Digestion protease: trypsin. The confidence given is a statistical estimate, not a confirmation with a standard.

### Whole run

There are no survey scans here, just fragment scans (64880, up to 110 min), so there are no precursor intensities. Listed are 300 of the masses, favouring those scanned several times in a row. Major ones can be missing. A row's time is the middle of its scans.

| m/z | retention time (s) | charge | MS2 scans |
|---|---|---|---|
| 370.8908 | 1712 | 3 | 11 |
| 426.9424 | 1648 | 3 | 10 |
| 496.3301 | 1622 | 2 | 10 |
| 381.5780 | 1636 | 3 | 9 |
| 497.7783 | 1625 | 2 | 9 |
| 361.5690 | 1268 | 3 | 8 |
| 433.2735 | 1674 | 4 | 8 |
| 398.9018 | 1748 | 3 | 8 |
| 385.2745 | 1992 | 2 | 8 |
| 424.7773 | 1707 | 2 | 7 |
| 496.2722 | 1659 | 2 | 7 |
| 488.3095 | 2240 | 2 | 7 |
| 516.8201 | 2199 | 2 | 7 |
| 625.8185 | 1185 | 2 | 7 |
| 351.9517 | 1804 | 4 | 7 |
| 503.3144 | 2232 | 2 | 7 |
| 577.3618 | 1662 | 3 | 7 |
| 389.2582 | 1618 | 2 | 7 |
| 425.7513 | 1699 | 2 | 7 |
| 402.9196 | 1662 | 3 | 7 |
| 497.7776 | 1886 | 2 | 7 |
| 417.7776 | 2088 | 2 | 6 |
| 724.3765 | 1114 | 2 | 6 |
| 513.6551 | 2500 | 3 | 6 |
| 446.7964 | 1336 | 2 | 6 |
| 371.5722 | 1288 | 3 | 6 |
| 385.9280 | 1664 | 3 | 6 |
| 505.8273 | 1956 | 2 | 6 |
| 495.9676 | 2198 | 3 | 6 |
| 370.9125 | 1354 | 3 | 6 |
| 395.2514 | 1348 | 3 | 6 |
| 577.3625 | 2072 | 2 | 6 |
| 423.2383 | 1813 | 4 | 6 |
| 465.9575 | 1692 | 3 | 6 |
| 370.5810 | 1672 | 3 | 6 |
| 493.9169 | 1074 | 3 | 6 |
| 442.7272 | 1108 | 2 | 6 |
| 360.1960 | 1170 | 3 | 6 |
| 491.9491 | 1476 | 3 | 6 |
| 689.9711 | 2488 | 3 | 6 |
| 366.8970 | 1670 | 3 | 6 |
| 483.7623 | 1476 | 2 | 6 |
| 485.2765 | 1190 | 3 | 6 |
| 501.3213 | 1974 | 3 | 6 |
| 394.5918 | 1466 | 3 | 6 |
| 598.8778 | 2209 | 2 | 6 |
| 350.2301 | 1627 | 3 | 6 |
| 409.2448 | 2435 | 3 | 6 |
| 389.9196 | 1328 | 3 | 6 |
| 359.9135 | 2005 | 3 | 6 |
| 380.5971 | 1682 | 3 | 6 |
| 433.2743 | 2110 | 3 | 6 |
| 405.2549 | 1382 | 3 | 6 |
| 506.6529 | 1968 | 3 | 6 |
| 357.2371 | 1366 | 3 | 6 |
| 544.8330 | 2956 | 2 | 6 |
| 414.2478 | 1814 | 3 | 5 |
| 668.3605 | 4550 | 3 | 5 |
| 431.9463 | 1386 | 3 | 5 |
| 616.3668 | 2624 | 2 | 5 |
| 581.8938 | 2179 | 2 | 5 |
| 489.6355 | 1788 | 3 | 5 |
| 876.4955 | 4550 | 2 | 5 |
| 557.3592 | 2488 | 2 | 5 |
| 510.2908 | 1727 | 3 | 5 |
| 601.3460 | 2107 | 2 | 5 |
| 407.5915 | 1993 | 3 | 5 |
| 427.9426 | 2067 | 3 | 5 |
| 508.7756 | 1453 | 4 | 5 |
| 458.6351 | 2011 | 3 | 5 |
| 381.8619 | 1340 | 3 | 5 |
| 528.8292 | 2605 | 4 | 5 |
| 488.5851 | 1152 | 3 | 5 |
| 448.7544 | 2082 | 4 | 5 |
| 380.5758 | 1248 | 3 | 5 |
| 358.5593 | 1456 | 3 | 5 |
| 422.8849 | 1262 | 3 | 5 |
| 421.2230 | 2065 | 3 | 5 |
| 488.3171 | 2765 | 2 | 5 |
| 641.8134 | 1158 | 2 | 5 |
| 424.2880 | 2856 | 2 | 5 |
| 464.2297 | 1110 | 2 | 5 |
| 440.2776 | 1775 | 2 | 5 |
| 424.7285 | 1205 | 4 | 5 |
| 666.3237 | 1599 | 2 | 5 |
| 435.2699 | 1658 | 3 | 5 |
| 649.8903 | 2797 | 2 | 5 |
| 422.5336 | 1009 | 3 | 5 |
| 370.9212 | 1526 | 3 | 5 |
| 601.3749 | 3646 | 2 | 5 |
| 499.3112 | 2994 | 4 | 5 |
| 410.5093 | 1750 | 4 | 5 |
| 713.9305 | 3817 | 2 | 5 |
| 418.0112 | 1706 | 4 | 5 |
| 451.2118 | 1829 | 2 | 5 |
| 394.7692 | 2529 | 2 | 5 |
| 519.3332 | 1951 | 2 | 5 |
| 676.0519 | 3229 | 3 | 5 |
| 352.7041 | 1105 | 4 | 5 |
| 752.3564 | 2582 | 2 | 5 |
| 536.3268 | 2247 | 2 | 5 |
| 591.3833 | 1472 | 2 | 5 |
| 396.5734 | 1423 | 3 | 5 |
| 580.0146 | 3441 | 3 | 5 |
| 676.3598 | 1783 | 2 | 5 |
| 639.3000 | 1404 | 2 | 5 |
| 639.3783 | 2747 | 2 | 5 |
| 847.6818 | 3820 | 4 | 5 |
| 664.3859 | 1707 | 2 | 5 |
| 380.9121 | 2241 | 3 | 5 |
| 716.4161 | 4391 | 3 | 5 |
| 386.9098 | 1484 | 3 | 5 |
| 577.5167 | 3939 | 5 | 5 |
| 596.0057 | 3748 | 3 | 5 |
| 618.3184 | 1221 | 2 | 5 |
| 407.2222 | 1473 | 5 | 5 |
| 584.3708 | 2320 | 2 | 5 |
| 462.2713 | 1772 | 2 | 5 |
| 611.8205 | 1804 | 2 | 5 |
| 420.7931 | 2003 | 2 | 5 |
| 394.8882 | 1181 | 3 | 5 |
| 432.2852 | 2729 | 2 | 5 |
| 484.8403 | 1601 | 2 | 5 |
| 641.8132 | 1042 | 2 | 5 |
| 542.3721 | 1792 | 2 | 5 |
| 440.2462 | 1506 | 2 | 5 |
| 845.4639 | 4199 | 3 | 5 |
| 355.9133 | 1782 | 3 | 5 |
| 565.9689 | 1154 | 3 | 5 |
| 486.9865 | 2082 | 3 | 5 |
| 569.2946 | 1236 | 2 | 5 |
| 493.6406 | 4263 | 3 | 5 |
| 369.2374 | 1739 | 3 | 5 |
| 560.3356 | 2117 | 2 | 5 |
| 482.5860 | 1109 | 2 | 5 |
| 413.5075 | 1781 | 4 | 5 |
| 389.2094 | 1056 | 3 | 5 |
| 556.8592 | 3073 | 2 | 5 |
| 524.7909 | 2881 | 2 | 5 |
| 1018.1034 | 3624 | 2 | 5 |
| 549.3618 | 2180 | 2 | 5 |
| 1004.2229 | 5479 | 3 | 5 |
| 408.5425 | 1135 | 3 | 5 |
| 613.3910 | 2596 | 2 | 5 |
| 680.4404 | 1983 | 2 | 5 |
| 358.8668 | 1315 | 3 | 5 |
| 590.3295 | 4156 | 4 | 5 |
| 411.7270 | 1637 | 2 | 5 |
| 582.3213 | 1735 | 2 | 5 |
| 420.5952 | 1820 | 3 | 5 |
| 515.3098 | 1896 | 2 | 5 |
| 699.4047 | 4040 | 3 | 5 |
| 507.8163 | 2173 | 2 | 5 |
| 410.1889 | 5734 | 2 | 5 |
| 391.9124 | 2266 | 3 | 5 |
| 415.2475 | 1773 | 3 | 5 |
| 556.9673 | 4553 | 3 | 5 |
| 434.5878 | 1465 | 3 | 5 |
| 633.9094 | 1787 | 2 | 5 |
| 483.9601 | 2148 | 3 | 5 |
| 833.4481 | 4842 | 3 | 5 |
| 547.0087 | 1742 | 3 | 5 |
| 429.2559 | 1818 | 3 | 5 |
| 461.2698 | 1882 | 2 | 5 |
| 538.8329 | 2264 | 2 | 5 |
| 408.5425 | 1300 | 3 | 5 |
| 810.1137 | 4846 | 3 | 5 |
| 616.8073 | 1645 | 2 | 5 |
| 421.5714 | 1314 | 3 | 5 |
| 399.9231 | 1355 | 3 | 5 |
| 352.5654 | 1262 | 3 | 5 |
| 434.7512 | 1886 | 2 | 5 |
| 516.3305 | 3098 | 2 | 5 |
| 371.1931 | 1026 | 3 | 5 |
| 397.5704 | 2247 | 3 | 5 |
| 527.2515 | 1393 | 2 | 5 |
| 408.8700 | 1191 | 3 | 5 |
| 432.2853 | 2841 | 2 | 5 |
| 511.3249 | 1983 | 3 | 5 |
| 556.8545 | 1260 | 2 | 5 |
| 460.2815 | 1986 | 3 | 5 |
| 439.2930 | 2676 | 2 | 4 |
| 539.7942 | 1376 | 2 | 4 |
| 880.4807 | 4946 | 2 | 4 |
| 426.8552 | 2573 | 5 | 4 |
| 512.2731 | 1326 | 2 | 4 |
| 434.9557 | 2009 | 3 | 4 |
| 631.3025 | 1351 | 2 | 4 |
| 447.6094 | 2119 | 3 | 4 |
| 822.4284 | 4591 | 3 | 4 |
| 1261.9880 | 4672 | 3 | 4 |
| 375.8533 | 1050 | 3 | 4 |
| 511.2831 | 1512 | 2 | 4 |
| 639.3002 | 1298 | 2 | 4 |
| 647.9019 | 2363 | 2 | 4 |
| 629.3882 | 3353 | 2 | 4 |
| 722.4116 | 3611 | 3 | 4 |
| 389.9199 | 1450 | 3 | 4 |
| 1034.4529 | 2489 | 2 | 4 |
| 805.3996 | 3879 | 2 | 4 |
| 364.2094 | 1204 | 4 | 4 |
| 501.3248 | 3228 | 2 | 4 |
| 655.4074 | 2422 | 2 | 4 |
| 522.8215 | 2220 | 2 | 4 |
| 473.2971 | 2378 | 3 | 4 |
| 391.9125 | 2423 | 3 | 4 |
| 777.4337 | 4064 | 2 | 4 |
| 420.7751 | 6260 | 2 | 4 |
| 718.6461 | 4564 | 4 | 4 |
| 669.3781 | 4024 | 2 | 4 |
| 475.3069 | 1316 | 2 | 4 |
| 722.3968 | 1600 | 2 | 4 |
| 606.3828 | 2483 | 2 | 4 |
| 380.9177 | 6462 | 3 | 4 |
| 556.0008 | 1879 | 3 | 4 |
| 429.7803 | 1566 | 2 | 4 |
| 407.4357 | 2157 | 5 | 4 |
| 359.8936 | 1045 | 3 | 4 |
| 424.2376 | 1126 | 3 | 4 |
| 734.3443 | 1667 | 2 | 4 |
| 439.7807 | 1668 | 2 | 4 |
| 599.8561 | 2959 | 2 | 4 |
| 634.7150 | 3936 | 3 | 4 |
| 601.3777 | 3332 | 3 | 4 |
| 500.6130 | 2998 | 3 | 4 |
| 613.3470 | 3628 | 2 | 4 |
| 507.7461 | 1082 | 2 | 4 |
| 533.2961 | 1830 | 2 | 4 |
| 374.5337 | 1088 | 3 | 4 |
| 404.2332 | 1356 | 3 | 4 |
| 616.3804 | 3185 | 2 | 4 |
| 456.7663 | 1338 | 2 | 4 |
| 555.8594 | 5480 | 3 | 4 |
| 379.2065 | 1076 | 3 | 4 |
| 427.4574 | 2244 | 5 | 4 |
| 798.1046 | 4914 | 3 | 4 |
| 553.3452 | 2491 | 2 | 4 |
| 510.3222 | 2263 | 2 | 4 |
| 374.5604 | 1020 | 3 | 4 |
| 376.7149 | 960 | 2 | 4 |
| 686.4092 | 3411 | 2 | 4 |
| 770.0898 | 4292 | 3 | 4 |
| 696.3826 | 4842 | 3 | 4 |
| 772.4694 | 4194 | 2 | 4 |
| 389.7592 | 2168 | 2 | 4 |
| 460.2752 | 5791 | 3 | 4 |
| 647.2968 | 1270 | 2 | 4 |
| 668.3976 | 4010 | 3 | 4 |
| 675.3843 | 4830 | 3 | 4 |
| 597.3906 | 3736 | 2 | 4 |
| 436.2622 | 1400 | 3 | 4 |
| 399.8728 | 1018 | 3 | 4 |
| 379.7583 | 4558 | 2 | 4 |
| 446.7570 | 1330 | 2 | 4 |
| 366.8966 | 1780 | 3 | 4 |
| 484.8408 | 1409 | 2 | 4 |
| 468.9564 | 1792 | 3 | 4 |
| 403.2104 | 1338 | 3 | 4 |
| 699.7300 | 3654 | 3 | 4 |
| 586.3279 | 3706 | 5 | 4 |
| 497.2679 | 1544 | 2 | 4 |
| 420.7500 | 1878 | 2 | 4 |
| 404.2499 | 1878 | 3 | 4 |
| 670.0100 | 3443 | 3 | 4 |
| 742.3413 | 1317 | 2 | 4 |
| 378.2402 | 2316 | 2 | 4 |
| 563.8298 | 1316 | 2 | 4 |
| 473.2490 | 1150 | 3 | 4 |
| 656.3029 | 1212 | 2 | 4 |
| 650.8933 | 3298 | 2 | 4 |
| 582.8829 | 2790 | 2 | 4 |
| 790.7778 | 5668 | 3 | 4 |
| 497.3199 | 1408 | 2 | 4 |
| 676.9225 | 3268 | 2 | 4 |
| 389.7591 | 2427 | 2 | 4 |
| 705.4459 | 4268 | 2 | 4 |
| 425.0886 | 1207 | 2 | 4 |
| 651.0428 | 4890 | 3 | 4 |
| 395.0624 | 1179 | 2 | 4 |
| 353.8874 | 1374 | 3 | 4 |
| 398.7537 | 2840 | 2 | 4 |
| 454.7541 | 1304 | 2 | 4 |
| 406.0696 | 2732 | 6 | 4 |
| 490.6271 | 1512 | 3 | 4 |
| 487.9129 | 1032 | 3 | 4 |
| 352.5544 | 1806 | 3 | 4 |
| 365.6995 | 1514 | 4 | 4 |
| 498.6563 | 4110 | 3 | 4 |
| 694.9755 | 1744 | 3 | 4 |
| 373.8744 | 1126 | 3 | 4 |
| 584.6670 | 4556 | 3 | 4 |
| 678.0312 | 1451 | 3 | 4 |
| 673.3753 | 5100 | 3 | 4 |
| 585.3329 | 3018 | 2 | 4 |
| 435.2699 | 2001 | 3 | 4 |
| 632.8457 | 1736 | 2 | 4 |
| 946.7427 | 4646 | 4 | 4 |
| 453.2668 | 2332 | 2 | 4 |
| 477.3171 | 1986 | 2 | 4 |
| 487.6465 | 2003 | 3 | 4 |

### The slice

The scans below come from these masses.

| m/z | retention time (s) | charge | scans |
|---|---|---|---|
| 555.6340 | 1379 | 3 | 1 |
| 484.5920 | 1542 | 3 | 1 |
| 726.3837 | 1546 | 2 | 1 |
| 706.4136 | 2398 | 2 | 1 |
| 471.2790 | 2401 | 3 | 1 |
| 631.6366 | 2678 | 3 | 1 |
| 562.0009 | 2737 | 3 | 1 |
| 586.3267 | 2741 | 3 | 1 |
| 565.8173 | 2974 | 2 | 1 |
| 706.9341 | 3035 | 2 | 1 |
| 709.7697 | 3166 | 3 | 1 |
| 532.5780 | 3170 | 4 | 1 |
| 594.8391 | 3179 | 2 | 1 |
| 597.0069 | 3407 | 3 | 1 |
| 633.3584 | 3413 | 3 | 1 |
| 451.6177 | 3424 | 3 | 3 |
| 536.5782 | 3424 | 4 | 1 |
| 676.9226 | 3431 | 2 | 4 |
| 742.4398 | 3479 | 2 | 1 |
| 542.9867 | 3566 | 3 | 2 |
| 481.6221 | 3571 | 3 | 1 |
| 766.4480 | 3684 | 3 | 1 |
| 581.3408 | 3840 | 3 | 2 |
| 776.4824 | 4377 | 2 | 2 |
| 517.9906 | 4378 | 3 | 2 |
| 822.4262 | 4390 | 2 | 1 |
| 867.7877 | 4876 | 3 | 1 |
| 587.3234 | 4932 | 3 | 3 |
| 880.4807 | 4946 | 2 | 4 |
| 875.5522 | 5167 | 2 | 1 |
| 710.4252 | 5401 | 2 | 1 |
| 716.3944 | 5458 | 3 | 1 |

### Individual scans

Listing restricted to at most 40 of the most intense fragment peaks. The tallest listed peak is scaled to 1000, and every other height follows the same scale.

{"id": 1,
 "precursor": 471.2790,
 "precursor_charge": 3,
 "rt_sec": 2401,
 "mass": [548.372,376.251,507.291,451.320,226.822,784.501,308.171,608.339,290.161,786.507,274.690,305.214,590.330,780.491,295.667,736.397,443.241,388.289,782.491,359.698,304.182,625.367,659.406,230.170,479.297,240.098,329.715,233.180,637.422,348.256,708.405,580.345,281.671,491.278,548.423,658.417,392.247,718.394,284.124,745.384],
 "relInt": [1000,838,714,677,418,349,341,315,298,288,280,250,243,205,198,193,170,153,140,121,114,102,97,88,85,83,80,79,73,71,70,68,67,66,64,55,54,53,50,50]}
Sequence: [+304.2071]-AMTQQPK[+304.2071]
How sure: almost certain, 99%
Fragment ions:
548.372  y(2)
376.251  b(1)
507.291  b(2)
451.320  y(1)
608.339  b(3)
274.690  y(2)(2+)
305.214  intact tag
590.330  b(3)-H2O
736.397  b(4)
659.406  y(3)-NH3
479.297  a(2)
348.256  a(1)
708.405  a(4)
580.345  a(3)
658.417  y(3)-H2O
718.394  b(4)-H2O

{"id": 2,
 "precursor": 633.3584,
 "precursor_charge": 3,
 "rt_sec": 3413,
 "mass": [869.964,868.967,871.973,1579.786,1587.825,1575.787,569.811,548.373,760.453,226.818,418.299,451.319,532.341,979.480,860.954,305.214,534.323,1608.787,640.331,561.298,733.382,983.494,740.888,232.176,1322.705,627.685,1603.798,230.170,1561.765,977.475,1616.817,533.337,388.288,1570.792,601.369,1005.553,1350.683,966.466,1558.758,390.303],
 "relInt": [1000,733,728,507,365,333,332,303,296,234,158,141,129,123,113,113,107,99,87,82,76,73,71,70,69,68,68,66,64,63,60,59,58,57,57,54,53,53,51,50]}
Sequence: [+304.2071]-LRDFSSQPDPK[+304.2071]
How sure: highly likely, 90%
Fragment ions:
569.811  b(7)(2+)
548.373  y(2)
760.453  y(4)
418.299  b(1)
451.319  y(1)
305.214  intact tag
561.298  b(7)-NH3(2+)
740.888  y(10)(2+)
1322.705  a(9)
627.685  precursor-NH3(3+)
1350.683  b(9)
390.303  a(1)

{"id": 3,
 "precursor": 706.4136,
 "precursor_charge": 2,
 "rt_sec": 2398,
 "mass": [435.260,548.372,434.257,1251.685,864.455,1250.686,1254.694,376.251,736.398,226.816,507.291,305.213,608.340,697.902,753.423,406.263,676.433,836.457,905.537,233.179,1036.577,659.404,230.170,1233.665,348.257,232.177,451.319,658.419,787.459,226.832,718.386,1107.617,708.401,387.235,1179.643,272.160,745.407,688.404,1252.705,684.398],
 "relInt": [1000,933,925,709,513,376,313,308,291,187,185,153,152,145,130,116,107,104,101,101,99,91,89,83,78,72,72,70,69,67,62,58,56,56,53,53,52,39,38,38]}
Same neutral mass as scan 1, in a different charge state and at about the same time. The peaks in common include scan 1's b(1), b(2), b(3), b(4), y(1) and y(2).
Sequence: [+304.2071]-AMTQQPK[+304.2071]
How sure: almost certain, 99%
Fragment ions:
548.372  y(2)
864.455  b(5)
376.251  b(1)
736.398  b(4)
507.291  b(2)
305.213  intact tag
608.340  b(3)
697.902  precursor-NH3(2+)
676.433  y(3)
836.457  a(5)
905.537  y(5)
1036.577  y(6)
659.404  y(3)-NH3
348.257  a(1)
451.319  y(1)
658.419  y(3)-H2O
787.459  y(4)-NH3
718.386  b(4)-H2O
708.401  a(4)

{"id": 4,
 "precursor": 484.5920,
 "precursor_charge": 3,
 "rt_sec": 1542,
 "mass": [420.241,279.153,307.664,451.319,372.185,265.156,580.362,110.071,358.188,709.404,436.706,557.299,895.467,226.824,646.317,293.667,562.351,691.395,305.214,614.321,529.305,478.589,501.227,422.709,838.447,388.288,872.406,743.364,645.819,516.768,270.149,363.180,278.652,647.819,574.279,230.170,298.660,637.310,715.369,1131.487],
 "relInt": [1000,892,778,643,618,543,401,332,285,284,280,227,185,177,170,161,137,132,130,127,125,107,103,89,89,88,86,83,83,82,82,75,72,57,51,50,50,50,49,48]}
Sequence: [+304.2071]-DHGEEEK[+304.2071]
How sure: almost certain, 99%
Fragment ions:
420.241  b(1)
279.153  b(2)(2+)
307.664  b(3)(2+)
451.319  y(1)
372.185  b(4)(2+)
580.362  y(2)
110.071  immonium H
709.404  y(3)
436.706  b(5)(2+)
557.299  b(2)
895.467  y(5)
562.351  y(2)-H2O
691.395  y(3)-H2O
305.214  intact tag
614.321  b(3)
529.305  a(2)
478.589  precursor-H2O(3+)
501.227  b(6)(2+)
838.447  y(4)
872.406  b(5)
743.364  b(4)
516.768  y(6)(2+)
270.149  b(2)-H2O(2+)
363.180  b(4)-H2O(2+)
298.660  b(3)-H2O(2+)
715.369  a(4)

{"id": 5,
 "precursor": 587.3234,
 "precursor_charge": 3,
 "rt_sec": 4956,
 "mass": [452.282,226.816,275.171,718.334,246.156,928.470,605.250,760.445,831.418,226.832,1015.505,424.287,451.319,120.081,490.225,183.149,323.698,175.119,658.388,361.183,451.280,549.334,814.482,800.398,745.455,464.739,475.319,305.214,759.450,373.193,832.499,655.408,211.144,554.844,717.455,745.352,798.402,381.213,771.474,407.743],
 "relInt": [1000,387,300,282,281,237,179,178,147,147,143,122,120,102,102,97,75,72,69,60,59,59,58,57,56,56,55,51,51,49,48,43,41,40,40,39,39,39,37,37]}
Sequence: [+304.2071]-FPPVSPLLDEDAR
How sure: almost certain, 99%
Fragment ions:
452.282  b(1)
718.334  y(6)
246.156  y(2)
928.470  y(8)
605.250  y(5)
831.418  y(7)
1015.505  y(9)
424.287  a(1)
120.081  immonium F
490.225  y(4)
183.149  internal PL-CO
175.119  y(1)
361.183  y(3)
549.334  b(2)
814.482  b(5)-H2O
745.455  b(4)
464.739  y(8)(2+)
305.214  intact tag
211.144  internal PL
381.213  internal PPVS

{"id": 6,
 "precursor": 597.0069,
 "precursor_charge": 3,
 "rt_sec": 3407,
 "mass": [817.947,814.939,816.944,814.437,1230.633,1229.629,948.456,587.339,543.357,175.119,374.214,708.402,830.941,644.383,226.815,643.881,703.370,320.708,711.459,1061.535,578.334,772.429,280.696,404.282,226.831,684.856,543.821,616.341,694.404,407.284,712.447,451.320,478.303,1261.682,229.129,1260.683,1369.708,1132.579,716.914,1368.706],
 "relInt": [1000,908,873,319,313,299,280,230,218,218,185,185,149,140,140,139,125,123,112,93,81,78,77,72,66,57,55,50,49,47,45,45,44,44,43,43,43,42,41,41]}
Sequence: [+304.2071]-VRPALGGMSLEQAR
How sure: almost certain, 99%
Fragment ions:
1230.633  y(12) iso1
1229.629  y(12)
948.456  y(9)
587.339  b(9)(2+)
543.357  b(2)-NH3
175.119  y(1)
374.214  y(3)
708.402  b(11)(2+)
644.383  b(10)(2+) iso1
643.881  b(10)(2+)
703.370  y(6)
320.708  b(3)-NH3(2+)
1061.535  y(10)
578.334  b(9)-H2O(2+)
772.429  b(12)(2+)
280.696  b(2)(2+)
404.282  b(1)
684.856  y(13)-NH3(2+)
543.821  b(8)(2+)
616.341  y(5)
478.303  b(7)(2+)
229.129  y(2)-NH3
1369.708  y(13)-NH3 iso1
1132.579  y(11)
1368.706  y(13)-NH3

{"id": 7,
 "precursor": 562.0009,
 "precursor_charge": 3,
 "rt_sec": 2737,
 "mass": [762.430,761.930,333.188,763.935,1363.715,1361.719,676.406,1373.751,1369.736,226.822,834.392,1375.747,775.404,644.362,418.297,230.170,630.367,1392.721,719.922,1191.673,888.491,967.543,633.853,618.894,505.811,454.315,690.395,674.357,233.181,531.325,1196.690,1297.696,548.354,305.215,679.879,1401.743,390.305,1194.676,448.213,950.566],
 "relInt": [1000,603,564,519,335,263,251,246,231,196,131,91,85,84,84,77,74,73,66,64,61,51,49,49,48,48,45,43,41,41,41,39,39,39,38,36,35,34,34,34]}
Sequence: [+304.2071]-LK[+304.2071]GSEIDSAR
How sure: almost certain, 99%
Fragment ions:
333.188  y(3)
676.406  b(7)(2+)
834.392  y(8)
418.297  b(1)
719.922  b(8)(2+)
633.853  y(9)(2+)
618.894  b(6)(2+)
454.315  b(3)(2+)
305.215  intact tag
390.305  a(1)
448.213  y(4)

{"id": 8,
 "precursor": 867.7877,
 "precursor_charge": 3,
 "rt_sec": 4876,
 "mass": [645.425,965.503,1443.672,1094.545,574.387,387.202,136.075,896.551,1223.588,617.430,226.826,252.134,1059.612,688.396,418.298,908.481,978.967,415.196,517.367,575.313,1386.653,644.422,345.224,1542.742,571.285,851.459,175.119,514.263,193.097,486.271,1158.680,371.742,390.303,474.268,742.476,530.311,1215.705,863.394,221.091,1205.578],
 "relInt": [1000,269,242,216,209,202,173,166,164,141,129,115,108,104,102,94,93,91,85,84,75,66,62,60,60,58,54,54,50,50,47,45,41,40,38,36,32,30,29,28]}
Sequence: [+304.2071]-LVGAPPGYVGYEEGGYLTEAVR
How sure: almost certain, 99%
Fragment ions:
645.425  b(4)
965.503  y(9)
1443.672  y(13)
1094.545  y(10)
574.387  b(3)
136.075  immonium Y
896.551  b(7)
1223.588  y(11)
617.430  a(4)
252.134  internal PPG
1059.612  b(8)
688.396  y(6)
418.298  b(1)
908.481  y(8)
978.967  y(18)(2+)
415.196  internal PPGY
517.367  b(2)
575.313  y(5)
1386.653  y(12)
345.224  y(3)
1542.742  y(14)
571.285  internal PPGYVG
851.459  y(7)
175.119  y(1)
514.263  internal PPGYV
193.097  internal GY-CO
1158.680  b(9)
390.303  a(1)
474.268  y(4)
742.476  b(5)
1215.705  b(10)
221.091  internal GY
1205.578  y(11)-H2O

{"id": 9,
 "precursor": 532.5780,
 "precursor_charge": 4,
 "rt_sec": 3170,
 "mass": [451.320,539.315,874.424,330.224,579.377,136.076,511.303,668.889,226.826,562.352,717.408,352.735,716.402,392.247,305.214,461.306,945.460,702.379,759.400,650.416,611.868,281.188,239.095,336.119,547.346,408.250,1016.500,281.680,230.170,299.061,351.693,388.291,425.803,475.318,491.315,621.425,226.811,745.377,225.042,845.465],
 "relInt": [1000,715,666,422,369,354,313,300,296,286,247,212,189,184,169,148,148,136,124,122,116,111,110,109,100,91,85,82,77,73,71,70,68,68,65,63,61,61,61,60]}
Sequence: [+304.2071]-IK[+304.2071]ENENVAAVK[+304.2071]
How sure: almost certain, 99%
Fragment ions:
451.320  y(1)
668.889  b(6)(2+)
305.214  intact tag
611.868  b(5)(2+)
547.346  b(4)(2+)
425.803  b(2)(2+)
621.425  y(3)
Likely also present: [+304.2071]-SFYGDAAQK[+304.2071] (3+, m/z 532.30): b(2) 539.315, y(2) 579.377, y(3) 650.416, b(3) 702.379, b(4) 759.400, b(5) 874.424, b(6) 945.460, b(7) 1016.500

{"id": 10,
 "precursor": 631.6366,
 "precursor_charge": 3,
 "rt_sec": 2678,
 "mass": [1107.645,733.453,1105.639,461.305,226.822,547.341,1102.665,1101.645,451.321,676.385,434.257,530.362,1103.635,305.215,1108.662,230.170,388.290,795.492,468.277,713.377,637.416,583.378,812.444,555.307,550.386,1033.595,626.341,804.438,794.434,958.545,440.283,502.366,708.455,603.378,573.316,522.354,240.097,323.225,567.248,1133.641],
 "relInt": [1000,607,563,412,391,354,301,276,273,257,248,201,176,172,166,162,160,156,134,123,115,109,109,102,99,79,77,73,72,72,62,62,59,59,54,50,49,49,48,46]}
Sequence: [+304.2071]-ELEQQAM[+15.9949]DNTHVGT
How sure: highly likely, 90%
Fragment ions:
547.341  b(2)
676.385  b(3)
434.257  b(1)
305.215  intact tag
804.438  b(4)

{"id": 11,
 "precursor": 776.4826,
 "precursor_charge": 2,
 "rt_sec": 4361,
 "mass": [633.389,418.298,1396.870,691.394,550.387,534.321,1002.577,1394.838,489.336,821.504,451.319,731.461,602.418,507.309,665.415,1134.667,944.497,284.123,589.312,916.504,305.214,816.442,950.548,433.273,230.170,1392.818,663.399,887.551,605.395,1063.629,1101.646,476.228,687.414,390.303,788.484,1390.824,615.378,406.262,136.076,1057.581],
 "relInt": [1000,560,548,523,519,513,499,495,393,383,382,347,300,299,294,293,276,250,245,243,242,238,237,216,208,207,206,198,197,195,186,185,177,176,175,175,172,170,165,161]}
Sequence: [+304.2071]-LALEGVDVK[+304.2071]
How sure: almost certain, 99%
Fragment ions:
418.298  b(1)
550.387  y(2)
1002.577  b(7)
489.336  b(2)
821.504  y(5)
451.319  y(1)
731.461  b(4)
602.418  b(3)
665.415  y(3)
1134.667  y(8)
305.214  intact tag
950.548  y(6)
887.551  b(6)
1063.629  y(7)
1101.646  b(8)
390.303  a(1)
788.484  b(5)

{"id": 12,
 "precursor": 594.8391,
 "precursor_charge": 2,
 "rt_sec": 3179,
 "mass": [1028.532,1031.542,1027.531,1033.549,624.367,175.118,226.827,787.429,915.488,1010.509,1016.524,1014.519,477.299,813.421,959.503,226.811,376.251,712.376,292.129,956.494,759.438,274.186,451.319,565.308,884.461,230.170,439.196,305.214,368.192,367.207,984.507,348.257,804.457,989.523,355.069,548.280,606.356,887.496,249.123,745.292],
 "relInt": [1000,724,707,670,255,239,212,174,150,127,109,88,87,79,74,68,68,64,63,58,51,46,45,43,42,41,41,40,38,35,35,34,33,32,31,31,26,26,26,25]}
Sequence: [+304.2071]-ATFYQVR
How sure: almost certain, 99%
Fragment ions:
624.367  b(3)
175.118  y(1)
787.429  b(4)
915.488  b(5)
477.299  b(2)
813.421  y(6)
376.251  b(1)
712.376  y(5)
759.438  a(4)
274.186  y(2)
565.308  y(4)
439.196  internal FYQ
305.214  intact tag
348.257  a(1)
548.280  y(4)-NH3
606.356  b(3)-H2O
887.496  a(5)

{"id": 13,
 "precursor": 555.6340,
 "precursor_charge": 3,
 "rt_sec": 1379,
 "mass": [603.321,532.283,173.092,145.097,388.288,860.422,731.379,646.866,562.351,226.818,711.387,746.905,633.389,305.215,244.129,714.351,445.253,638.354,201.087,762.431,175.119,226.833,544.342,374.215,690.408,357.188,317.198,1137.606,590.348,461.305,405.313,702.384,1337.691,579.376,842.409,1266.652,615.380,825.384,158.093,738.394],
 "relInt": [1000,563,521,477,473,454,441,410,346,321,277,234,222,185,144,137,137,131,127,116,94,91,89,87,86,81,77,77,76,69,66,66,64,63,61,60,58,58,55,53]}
Sequence: TAAEK[+304.2071]EQASAQAR
How sure: almost certain, 99%
Fragment ions:
603.321  y(6)
532.283  y(5)
173.092  b(2)
145.097  a(2)
860.422  y(8)
731.379  y(7)
646.866  y(9)(2+)
562.351  internal EK[+304.2071]
711.387  y(10)(2+)
746.905  y(11)(2+)
633.389  internal AEK[+304.2071]
305.215  intact tag
244.129  b(3)
714.351  y(7)-NH3
445.253  y(4)
638.354  y(9)-NH3(2+)
201.087  internal AE
762.431  internal AEK[+304.2071]E
175.119  y(1)
544.342  internal EK[+304.2071]-H2O
374.215  y(3)
690.408  internal K[+304.2071]EQ
357.188  y(3)-NH3
702.384  y(10)-H2O(2+)
842.409  y(8)-H2O
615.380  internal AEK[+304.2071]-H2O
158.093  y(1)-NH3
738.394  y(11)-NH3(2+)

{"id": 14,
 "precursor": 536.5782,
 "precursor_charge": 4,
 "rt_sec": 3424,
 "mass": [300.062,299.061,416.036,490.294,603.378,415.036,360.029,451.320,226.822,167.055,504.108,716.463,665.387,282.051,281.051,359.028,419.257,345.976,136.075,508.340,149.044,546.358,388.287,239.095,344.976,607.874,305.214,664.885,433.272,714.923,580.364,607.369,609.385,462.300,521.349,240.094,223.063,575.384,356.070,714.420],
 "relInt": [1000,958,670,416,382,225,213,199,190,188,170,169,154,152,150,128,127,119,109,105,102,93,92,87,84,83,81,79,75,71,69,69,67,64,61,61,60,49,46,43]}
Sequence: [+304.2071]-NAILVDGDK[+304.2071]TGK[+304.2071]
How sure: almost certain, 99%
Fragment ions:
490.294  b(2)
603.378  b(3)
451.320  y(1)
716.463  b(4)
419.257  b(1)
508.340  y(2)
607.874  y(6)(2+) iso1
305.214  intact tag
664.885  y(7)(2+)
714.923  y(8)(2+) iso1
607.369  y(6)(2+)
609.385  y(3)
462.300  a(2)
521.349  y(4)(2+)
575.384  a(3)
714.420  y(8)(2+)

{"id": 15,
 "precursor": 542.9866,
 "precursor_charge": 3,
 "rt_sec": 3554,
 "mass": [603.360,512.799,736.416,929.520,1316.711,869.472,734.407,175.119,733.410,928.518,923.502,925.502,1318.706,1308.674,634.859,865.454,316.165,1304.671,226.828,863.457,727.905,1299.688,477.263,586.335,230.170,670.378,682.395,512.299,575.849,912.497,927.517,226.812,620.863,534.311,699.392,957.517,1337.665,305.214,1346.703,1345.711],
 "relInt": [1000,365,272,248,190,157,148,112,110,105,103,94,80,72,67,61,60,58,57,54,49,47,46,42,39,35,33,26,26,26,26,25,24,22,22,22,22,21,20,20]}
Sequence: [+304.2071]-GDK[+304.2071]DPFALR
How sure: almost certain, 99%
Fragment ions:
603.360  y(5)
512.799  b(4)(2+)
175.119  y(1)
634.859  b(6)(2+)
316.165  internal PFA
477.263  b(2)
586.335  y(5)-NH3
670.378  b(7)(2+)
575.849  y(7)(2+)
305.214  intact tag

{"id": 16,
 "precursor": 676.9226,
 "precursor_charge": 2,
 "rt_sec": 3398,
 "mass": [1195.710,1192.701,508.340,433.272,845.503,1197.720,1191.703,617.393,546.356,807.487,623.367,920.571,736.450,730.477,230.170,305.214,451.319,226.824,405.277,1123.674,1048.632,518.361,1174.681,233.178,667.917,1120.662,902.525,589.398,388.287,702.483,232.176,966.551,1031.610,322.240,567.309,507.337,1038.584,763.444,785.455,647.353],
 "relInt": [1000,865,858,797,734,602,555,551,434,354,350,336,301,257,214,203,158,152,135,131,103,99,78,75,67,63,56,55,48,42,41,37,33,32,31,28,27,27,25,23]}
Sequence: [+304.2071]-QLALDGK[+304.2071]
How sure: about even, 50%
Close rivals: [+304.2071]-QLAIDGK[+304.2071] (about even, 50%)
The I/L forms fit the peaks equally well.
Fragment ions for the leading candidate:
508.340  y(2)
433.272  b(1)
845.503  b(5)
617.393  b(3)
546.356  b(2)
807.487  y(5)
623.367  y(3)
920.571  y(6)
736.450  y(4)
730.477  b(4)
305.214  intact tag
451.319  y(1)
405.277  a(1)
518.361  a(2)
667.917  precursor-H2O(2+)
902.525  b(6)
589.398  a(3)
702.483  a(4)

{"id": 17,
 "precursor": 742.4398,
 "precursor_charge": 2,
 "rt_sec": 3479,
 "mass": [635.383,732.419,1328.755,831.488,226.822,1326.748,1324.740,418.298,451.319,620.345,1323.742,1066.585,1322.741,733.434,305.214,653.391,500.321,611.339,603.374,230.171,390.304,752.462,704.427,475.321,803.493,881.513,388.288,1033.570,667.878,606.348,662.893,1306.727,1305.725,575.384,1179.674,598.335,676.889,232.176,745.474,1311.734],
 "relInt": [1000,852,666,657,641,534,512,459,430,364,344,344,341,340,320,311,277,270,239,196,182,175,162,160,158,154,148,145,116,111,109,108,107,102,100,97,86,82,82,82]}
Sequence: [+304.2071]-LGQEVW[+15.9949]K[+304.2071]
How sure: highly likely, 90%
Fragment ions:
635.383  y(2)-H2O
732.419  b(4)
831.488  b(5)
418.298  b(1)
451.319  y(1)
1066.585  y(6)
733.434  precursor-H2O(2+)
305.214  intact tag
653.391  y(2)
603.374  b(3)
390.304  a(1)
752.462  y(3)
704.427  a(4)
475.321  b(2)
803.493  a(5)
881.513  y(4)
1033.570  b(6)
575.384  a(3)

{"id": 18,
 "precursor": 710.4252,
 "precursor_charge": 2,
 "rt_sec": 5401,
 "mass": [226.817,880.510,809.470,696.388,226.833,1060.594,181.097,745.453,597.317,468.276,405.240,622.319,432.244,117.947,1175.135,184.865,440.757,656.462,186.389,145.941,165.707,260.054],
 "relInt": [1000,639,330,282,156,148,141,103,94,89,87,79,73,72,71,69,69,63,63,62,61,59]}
Sequence: [+304.2071]-YQ[+0.9840]VLAPTLIP
How sure: almost certain, 99%
Fragment ions:
880.510  b(5)
809.470  b(4)
696.388  b(3)
1060.594  b(7)-H2O
597.317  b(2)
468.276  b(1)

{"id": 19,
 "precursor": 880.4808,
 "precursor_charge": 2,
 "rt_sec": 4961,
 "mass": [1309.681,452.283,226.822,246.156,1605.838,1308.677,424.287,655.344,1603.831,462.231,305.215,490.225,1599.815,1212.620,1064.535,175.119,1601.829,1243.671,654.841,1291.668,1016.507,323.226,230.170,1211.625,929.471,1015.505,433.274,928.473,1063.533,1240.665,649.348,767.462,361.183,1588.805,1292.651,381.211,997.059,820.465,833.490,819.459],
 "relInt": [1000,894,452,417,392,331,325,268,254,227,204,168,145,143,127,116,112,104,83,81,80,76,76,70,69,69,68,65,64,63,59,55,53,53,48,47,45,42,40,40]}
Same neutral mass as scan 5, at another charge and at about the same time. Recurring here: that scan's b(1), y(1), y(2), y(3), y(4), y(8) and y(9).
Sequence: [+304.2071]-FPPVSPLLDEDAR
How sure: almost certain, 99%
Fragment ions:
452.283  b(1)
246.156  y(2)
1308.677  y(12)
424.287  a(1)
305.215  intact tag
490.225  y(4)
175.119  y(1)
654.841  y(12)(2+)
1016.507  y(9) iso1
1211.625  y(11)
929.471  y(8) iso1
1015.505  y(9)
928.473  y(8)
361.183  y(3)
381.211  internal PPVS

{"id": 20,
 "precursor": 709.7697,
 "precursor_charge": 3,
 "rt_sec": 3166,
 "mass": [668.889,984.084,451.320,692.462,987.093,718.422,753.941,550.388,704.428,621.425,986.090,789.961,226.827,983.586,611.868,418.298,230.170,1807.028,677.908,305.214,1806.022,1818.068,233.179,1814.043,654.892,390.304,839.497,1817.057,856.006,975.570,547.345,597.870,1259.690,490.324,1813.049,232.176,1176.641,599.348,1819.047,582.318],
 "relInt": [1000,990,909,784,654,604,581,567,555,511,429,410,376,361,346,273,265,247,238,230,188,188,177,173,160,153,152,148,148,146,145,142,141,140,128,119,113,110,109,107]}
The same neutral mass as scan 9, in a different charge state and at about the same time. Shared peaks include scan 9's b(4)(2+), b(5)(2+), b(6)(2+), y(1) and y(3).
Sequence: [+304.2071]-IK[+304.2071]ENENVAAVK[+304.2071]
How sure: almost certain, 99%
Fragment ions:
668.889  b(6)(2+)
451.320  y(1)
692.462  y(4)
718.422  b(7)(2+)
753.941  b(8)(2+)
550.388  y(2)
621.425  y(3)
611.868  b(5)(2+)
418.298  b(1)
305.214  intact tag
390.304  a(1)
547.345  b(4)(2+)
1259.690  y(9)-H2O
490.324  b(3)(2+)

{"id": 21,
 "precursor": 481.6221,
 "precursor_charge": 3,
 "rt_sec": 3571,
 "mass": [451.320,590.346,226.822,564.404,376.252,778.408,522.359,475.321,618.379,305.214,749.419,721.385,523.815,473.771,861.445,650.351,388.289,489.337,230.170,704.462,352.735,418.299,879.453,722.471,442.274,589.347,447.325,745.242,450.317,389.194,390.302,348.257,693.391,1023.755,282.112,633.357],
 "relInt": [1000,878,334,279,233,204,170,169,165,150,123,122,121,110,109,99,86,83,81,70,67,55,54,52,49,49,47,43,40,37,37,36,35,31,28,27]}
Sequence: [+304.2071]-AVDMGTIK[+304.2071]
How sure: almost certain, 99%
Fragment ions:
451.320  y(1)
590.346  b(3)
564.404  y(2)
376.252  b(1)
778.408  b(5)
475.321  b(2)
305.214  intact tag
721.385  b(4)
861.445  b(6)-H2O
704.462  y(4)-H2O
352.735  y(4)-H2O(2+)
879.453  b(6)
722.471  y(4)
447.325  a(2)
348.257  a(1)
693.391  a(4)

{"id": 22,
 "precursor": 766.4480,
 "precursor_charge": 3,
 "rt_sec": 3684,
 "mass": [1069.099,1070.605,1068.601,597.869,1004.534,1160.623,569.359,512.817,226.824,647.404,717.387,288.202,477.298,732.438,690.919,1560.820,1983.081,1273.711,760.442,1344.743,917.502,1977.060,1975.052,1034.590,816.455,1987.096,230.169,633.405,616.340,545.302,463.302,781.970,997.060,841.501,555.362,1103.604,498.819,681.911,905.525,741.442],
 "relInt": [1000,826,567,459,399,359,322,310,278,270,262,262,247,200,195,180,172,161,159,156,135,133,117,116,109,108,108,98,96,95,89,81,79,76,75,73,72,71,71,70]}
Sequence: [+304.2071]-K[+304.2071]SEALGVSTVTAGAELR
How sure: almost certain, 99%
Fragment ions:
597.869  b(6)(2+)
1004.534  y(10)
1160.623  y(12)
569.359  b(5)(2+)
512.817  b(4)(2+)
647.404  b(7)(2+)
717.387  y(7)
288.202  y(2)
477.298  b(3)(2+)
732.438  b(9)-H2O(2+)
690.919  b(8)(2+)
1560.820  y(16)
1273.711  y(13)
760.442  precursor-H2O(3+)
1344.743  y(14)
917.502  y(9)
816.455  y(8)
616.340  y(6)
545.302  y(5)
781.970  b(10)-H2O(2+)
997.060  b(15)-NH3(2+)
841.501  b(11)(2+)
1103.604  y(11)
681.911  b(8)-H2O(2+)
905.525  b(13)(2+)
741.442  b(9)(2+)

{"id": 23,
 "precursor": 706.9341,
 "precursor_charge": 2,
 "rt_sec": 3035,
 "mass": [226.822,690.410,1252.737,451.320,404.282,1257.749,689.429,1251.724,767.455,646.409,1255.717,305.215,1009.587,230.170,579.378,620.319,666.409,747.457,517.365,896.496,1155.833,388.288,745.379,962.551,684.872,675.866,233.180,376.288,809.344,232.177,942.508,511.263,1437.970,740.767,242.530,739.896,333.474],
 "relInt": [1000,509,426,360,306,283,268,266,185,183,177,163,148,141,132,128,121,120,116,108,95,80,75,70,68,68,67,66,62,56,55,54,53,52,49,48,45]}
Sequence: [+304.2071]-VLETSQK[+304.2071]
How sure: almost certain, 99%
Fragment ions:
451.320  y(1)
404.282  b(1)
767.455  y(4)
646.409  b(3)
305.215  intact tag
1009.587  y(6)
579.378  y(2)
666.409  y(3)
747.457  b(4)
517.365  b(2)
896.496  y(5)
962.551  b(6)
376.288  a(1)

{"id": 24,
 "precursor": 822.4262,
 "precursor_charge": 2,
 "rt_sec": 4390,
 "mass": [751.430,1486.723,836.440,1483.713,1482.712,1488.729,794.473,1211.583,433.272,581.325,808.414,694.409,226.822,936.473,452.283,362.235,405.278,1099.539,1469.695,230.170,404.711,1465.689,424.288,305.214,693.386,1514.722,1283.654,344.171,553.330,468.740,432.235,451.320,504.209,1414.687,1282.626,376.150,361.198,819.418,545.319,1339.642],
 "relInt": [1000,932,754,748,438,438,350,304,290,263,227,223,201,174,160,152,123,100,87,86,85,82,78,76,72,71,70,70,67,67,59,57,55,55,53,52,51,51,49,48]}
Sequence: [+304.2071]-GAPYDQYLAWR
How sure: almost certain, 99%
Fragment ions:
836.440  y(6)
1211.583  y(9)
433.272  b(2)
808.414  b(5)
936.473  b(6)
362.235  b(1)
405.278  a(2)
1099.539  b(7)
305.214  intact tag
693.386  b(4)
1283.654  b(9)
344.171  y(2)-NH3
432.235  y(3)
504.209  internal PYDQ
1282.626  y(10)
376.150  internal PYD
361.198  y(2)
819.418  y(6)-NH3
545.319  y(4)

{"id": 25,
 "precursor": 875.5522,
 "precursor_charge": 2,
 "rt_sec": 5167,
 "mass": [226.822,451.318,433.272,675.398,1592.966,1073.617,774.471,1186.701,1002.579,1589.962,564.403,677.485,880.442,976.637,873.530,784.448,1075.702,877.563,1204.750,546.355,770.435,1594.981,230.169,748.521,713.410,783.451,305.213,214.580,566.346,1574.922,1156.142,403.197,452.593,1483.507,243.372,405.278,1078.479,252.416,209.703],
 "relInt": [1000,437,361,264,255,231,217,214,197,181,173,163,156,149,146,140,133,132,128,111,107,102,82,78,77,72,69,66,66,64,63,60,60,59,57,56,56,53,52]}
Sequence: [+304.2071]-QIEVVEALIK[+304.2071]
How sure: almost certain, 99%
Fragment ions:
451.318  y(1)
433.272  b(1)
675.398  b(3)
1073.617  b(7)
774.471  b(4)
1186.701  b(8)
1002.579  b(6)
564.403  y(2)
677.485  y(3)
976.637  y(6)
873.530  b(5)
1075.702  y(7)
877.563  y(5)
1204.750  y(8)
546.355  b(2)
748.521  y(4)
305.213  intact tag
405.278  a(1)

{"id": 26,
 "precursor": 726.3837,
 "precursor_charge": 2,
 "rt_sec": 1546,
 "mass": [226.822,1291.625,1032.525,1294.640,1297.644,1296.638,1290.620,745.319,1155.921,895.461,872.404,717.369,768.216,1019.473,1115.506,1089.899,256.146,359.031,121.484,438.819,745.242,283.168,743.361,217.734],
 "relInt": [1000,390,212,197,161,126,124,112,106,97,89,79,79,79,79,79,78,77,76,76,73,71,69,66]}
The same neutral mass as scan 4, at another charge and at about the same time. Shared peaks include scan 4's b(4), b(5) and y(5).
Sequence: [+304.2071]-DHGEEEK[+304.2071]
How sure: almost certain, 98%
Fragment ions:
1032.525  y(6)
895.461  y(5)
872.404  b(5)
717.369  precursor-H2O(2+)
743.361  b(4)

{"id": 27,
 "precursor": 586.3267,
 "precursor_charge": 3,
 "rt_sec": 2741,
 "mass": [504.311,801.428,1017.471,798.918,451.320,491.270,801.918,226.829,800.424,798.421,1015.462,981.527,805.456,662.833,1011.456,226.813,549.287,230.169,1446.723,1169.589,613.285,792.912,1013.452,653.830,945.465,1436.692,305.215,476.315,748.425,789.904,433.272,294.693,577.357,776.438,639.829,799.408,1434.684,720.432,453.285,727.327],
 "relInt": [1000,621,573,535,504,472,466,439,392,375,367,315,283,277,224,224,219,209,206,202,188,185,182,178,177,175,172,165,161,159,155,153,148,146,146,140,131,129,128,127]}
Sequence: [+304.2071]-RLYEDMGHK[+304.2071]
How sure: highly likely, 90%
Fragment ions:
451.320  y(1)
491.270  b(5)(2+)
981.527  b(5)
1169.589  b(7)
653.830  b(8)(2+)
305.215  intact tag
294.693  y(2)(2+)
776.438  y(4)
639.829  y(8)-H2O(2+)
720.432  b(3)-NH3

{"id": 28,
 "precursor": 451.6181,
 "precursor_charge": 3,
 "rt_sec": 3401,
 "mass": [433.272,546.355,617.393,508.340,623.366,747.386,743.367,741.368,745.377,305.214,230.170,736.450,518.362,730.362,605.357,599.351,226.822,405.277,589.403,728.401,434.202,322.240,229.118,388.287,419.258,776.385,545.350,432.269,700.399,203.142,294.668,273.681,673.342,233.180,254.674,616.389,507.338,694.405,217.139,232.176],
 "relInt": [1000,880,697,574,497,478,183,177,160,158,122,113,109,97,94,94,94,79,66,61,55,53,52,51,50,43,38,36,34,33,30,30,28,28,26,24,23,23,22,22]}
Sequence: [+304.2071]-QLALDGK[+304.2071]
How sure: about even, 45%
Close rivals: [+304.2071]-QLAIDGK[+304.2071] (about even, 45%)
The I/L forms fit the peaks equally well.
Fragment ions for the leading candidate:
433.272  b(1)
546.355  b(2)
617.393  b(3)
508.340  y(2)
623.366  y(3)
305.214  intact tag
736.450  y(4)
518.362  a(2)
605.357  y(3)-H2O
405.277  a(1)
589.403  a(3)
229.118  internal LD
254.674  y(2)(2+)

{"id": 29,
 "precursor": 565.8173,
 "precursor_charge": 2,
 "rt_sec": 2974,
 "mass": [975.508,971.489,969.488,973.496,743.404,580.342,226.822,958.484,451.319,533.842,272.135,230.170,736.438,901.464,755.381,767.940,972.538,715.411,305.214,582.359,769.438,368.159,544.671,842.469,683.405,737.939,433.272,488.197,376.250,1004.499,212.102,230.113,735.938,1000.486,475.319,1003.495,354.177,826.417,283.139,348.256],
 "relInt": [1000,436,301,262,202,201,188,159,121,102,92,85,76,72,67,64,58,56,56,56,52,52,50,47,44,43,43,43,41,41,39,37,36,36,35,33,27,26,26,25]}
Sequence: [+304.2071]-AGFYVNR
How sure: almost certain, 99%
Fragment ions:
743.404  b(4)
580.342  b(3)
272.135  y(2)-NH3
755.381  y(6)
715.411  a(4)
305.214  intact tag
842.469  b(5)
433.272  b(2)
376.250  b(1)
348.256  a(1)

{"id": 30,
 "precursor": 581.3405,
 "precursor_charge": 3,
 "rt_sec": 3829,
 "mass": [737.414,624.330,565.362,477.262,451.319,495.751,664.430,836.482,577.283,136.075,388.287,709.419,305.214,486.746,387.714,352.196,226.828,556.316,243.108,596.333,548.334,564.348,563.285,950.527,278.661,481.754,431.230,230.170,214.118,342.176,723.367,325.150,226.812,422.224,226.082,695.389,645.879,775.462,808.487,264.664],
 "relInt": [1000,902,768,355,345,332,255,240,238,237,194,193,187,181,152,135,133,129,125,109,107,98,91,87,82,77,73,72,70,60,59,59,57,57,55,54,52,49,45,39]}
Sequence: [+304.2071]-GDFIVNQVNK[+304.2071]
How sure: almost certain, 99%
Fragment ions:
737.414  b(4)
624.330  b(3)
565.362  y(2)
477.262  b(2)
451.319  y(1)
664.430  y(3)
836.482  b(5)
709.419  a(4)
305.214  intact tag
243.108  internal NQ
596.333  a(3)
548.334  y(2)-NH3
950.527  b(6)
214.118  internal VN
342.176  internal VNQ
775.462  y(4)-NH3
808.487  a(5)

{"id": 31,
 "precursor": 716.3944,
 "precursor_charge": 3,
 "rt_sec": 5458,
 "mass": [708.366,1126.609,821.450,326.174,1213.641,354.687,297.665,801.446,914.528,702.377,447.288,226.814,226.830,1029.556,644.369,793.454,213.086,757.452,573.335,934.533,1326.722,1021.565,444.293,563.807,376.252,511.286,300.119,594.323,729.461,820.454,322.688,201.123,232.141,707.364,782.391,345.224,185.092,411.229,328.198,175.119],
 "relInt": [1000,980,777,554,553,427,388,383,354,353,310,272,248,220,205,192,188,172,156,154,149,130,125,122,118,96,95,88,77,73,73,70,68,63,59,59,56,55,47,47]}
Sequence: [+304.2071]-AAM[+15.9949]GGLLSPDIVEEVLGR
How sure: almost certain, 99%
Fragment ions:
708.366  b(5)
1126.609  y(10)
821.450  b(6)
1213.641  y(11)
801.446  y(7)
914.528  y(8)
702.377  y(6)
447.288  b(2)
1029.556  y(9)
644.369  b(5)-CH4SO
793.454  a(6)
213.086  internal PD
757.452  b(6)-CH4SO
573.335  y(5)
934.533  b(7)
1326.722  y(12)
1021.565  b(8)
444.293  y(4)
563.807  y(10)(2+)
376.252  b(1)
300.119  internal SPD
594.323  b(3)
201.123  internal LS
232.141  y(2)
345.224  y(3)
185.092  internal SP
328.198  y(3)-NH3
175.119  y(1)

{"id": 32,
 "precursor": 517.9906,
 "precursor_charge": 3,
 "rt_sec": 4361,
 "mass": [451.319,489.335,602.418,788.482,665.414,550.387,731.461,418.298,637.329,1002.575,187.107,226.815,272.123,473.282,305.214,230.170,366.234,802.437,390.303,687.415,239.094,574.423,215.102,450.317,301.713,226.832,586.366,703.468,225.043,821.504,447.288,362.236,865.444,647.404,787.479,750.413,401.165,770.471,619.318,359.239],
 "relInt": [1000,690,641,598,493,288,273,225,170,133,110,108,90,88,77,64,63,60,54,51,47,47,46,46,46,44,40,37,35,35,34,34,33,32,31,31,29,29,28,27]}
The same neutral mass as scan 11, in a different charge state and at about the same time. Recurring here: scan 11's b(3), b(4), b(5), b(7), y(1), y(2), y(3) and y(5).
Sequence: [+304.2071]-LALEGVDVK[+304.2071]
How sure: almost certain, 99%
Fragment ions:
451.319  y(1)
489.335  b(2)
602.418  b(3)
788.482  b(5)
665.414  y(3)
550.387  y(2)
731.461  b(4)
418.298  b(1)
1002.575  b(7)
187.107  internal VD-CO
272.123  internal GVD
305.214  intact tag
390.303  a(1)
574.423  a(3)
215.102  internal VD
703.468  a(4)
821.504  y(5)
647.404  y(3)-H2O
401.165  internal EGVD
770.471  b(5)-H2O
Likely also present: [+304.2071]-GMSGLDTLNALR (3+, m/z 517.96): y(3) 359.239, y(4) 473.282, y(5) 586.366, b(4) 637.329, y(6) 687.415, b(5) 750.413, y(7) 802.437, b(6) 865.444

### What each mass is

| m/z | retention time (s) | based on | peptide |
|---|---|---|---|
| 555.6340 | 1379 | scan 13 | TAAEK[+304.2071]EQASAQAR |
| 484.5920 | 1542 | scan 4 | [+304.2071]-DHGEEEK[+304.2071] |
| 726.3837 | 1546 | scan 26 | [+304.2071]-DHGEEEK[+304.2071] |
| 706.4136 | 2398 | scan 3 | [+304.2071]-AMTQQPK[+304.2071] |
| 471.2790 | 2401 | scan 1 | [+304.2071]-AMTQQPK[+304.2071] |
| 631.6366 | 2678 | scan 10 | [+304.2071]-ELEQQAM[+15.9949]DNTHVGT |
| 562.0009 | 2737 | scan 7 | [+304.2071]-LK[+304.2071]GSEIDSAR |
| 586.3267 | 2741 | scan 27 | [+304.2071]-RLYEDMGHK[+304.2071] |
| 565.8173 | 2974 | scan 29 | [+304.2071]-AGFYVNR |
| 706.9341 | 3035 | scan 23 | [+304.2071]-VLETSQK[+304.2071] |
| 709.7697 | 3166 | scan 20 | [+304.2071]-IK[+304.2071]ENENVAAVK[+304.2071] |
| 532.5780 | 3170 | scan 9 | [+304.2071]-IK[+304.2071]ENENVAAVK[+304.2071] |
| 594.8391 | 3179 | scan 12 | [+304.2071]-ATFYQVR |
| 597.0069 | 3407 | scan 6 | [+304.2071]-VRPALGGMSLEQAR |
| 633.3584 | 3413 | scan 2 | [+304.2071]-LRDFSSQPDPK[+304.2071] |
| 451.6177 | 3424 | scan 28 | [+304.2071]-QLALDGK[+304.2071] (I or L uncertain) |
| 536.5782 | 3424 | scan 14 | [+304.2071]-NAILVDGDK[+304.2071]TGK[+304.2071] |
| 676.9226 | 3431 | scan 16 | [+304.2071]-QLALDGK[+304.2071] (I or L uncertain) |
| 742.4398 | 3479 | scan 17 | [+304.2071]-LGQEVW[+15.9949]K[+304.2071] |
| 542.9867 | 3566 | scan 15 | [+304.2071]-GDK[+304.2071]DPFALR |
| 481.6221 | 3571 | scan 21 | [+304.2071]-AVDMGTIK[+304.2071] |
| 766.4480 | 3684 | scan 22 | [+304.2071]-K[+304.2071]SEALGVSTVTAGAELR |
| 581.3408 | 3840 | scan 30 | [+304.2071]-GDFIVNQVNK[+304.2071] |
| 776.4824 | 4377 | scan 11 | [+304.2071]-LALEGVDVK[+304.2071] |
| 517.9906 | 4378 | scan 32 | [+304.2071]-LALEGVDVK[+304.2071] |
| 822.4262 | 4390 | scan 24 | [+304.2071]-GAPYDQYLAWR |
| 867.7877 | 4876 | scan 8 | [+304.2071]-LVGAPPGYVGYEEGGYLTEAVR |
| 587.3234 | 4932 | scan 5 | [+304.2071]-FPPVSPLLDEDAR |
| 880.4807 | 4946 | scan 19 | [+304.2071]-FPPVSPLLDEDAR |
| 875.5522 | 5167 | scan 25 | [+304.2071]-QIEVVEALIK[+304.2071] |
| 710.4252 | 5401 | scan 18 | [+304.2071]-YQ[+0.9840]VLAPTLIP |
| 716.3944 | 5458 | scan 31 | [+304.2071]-AAM[+15.9949]GGLLSPDIVEEVLGR |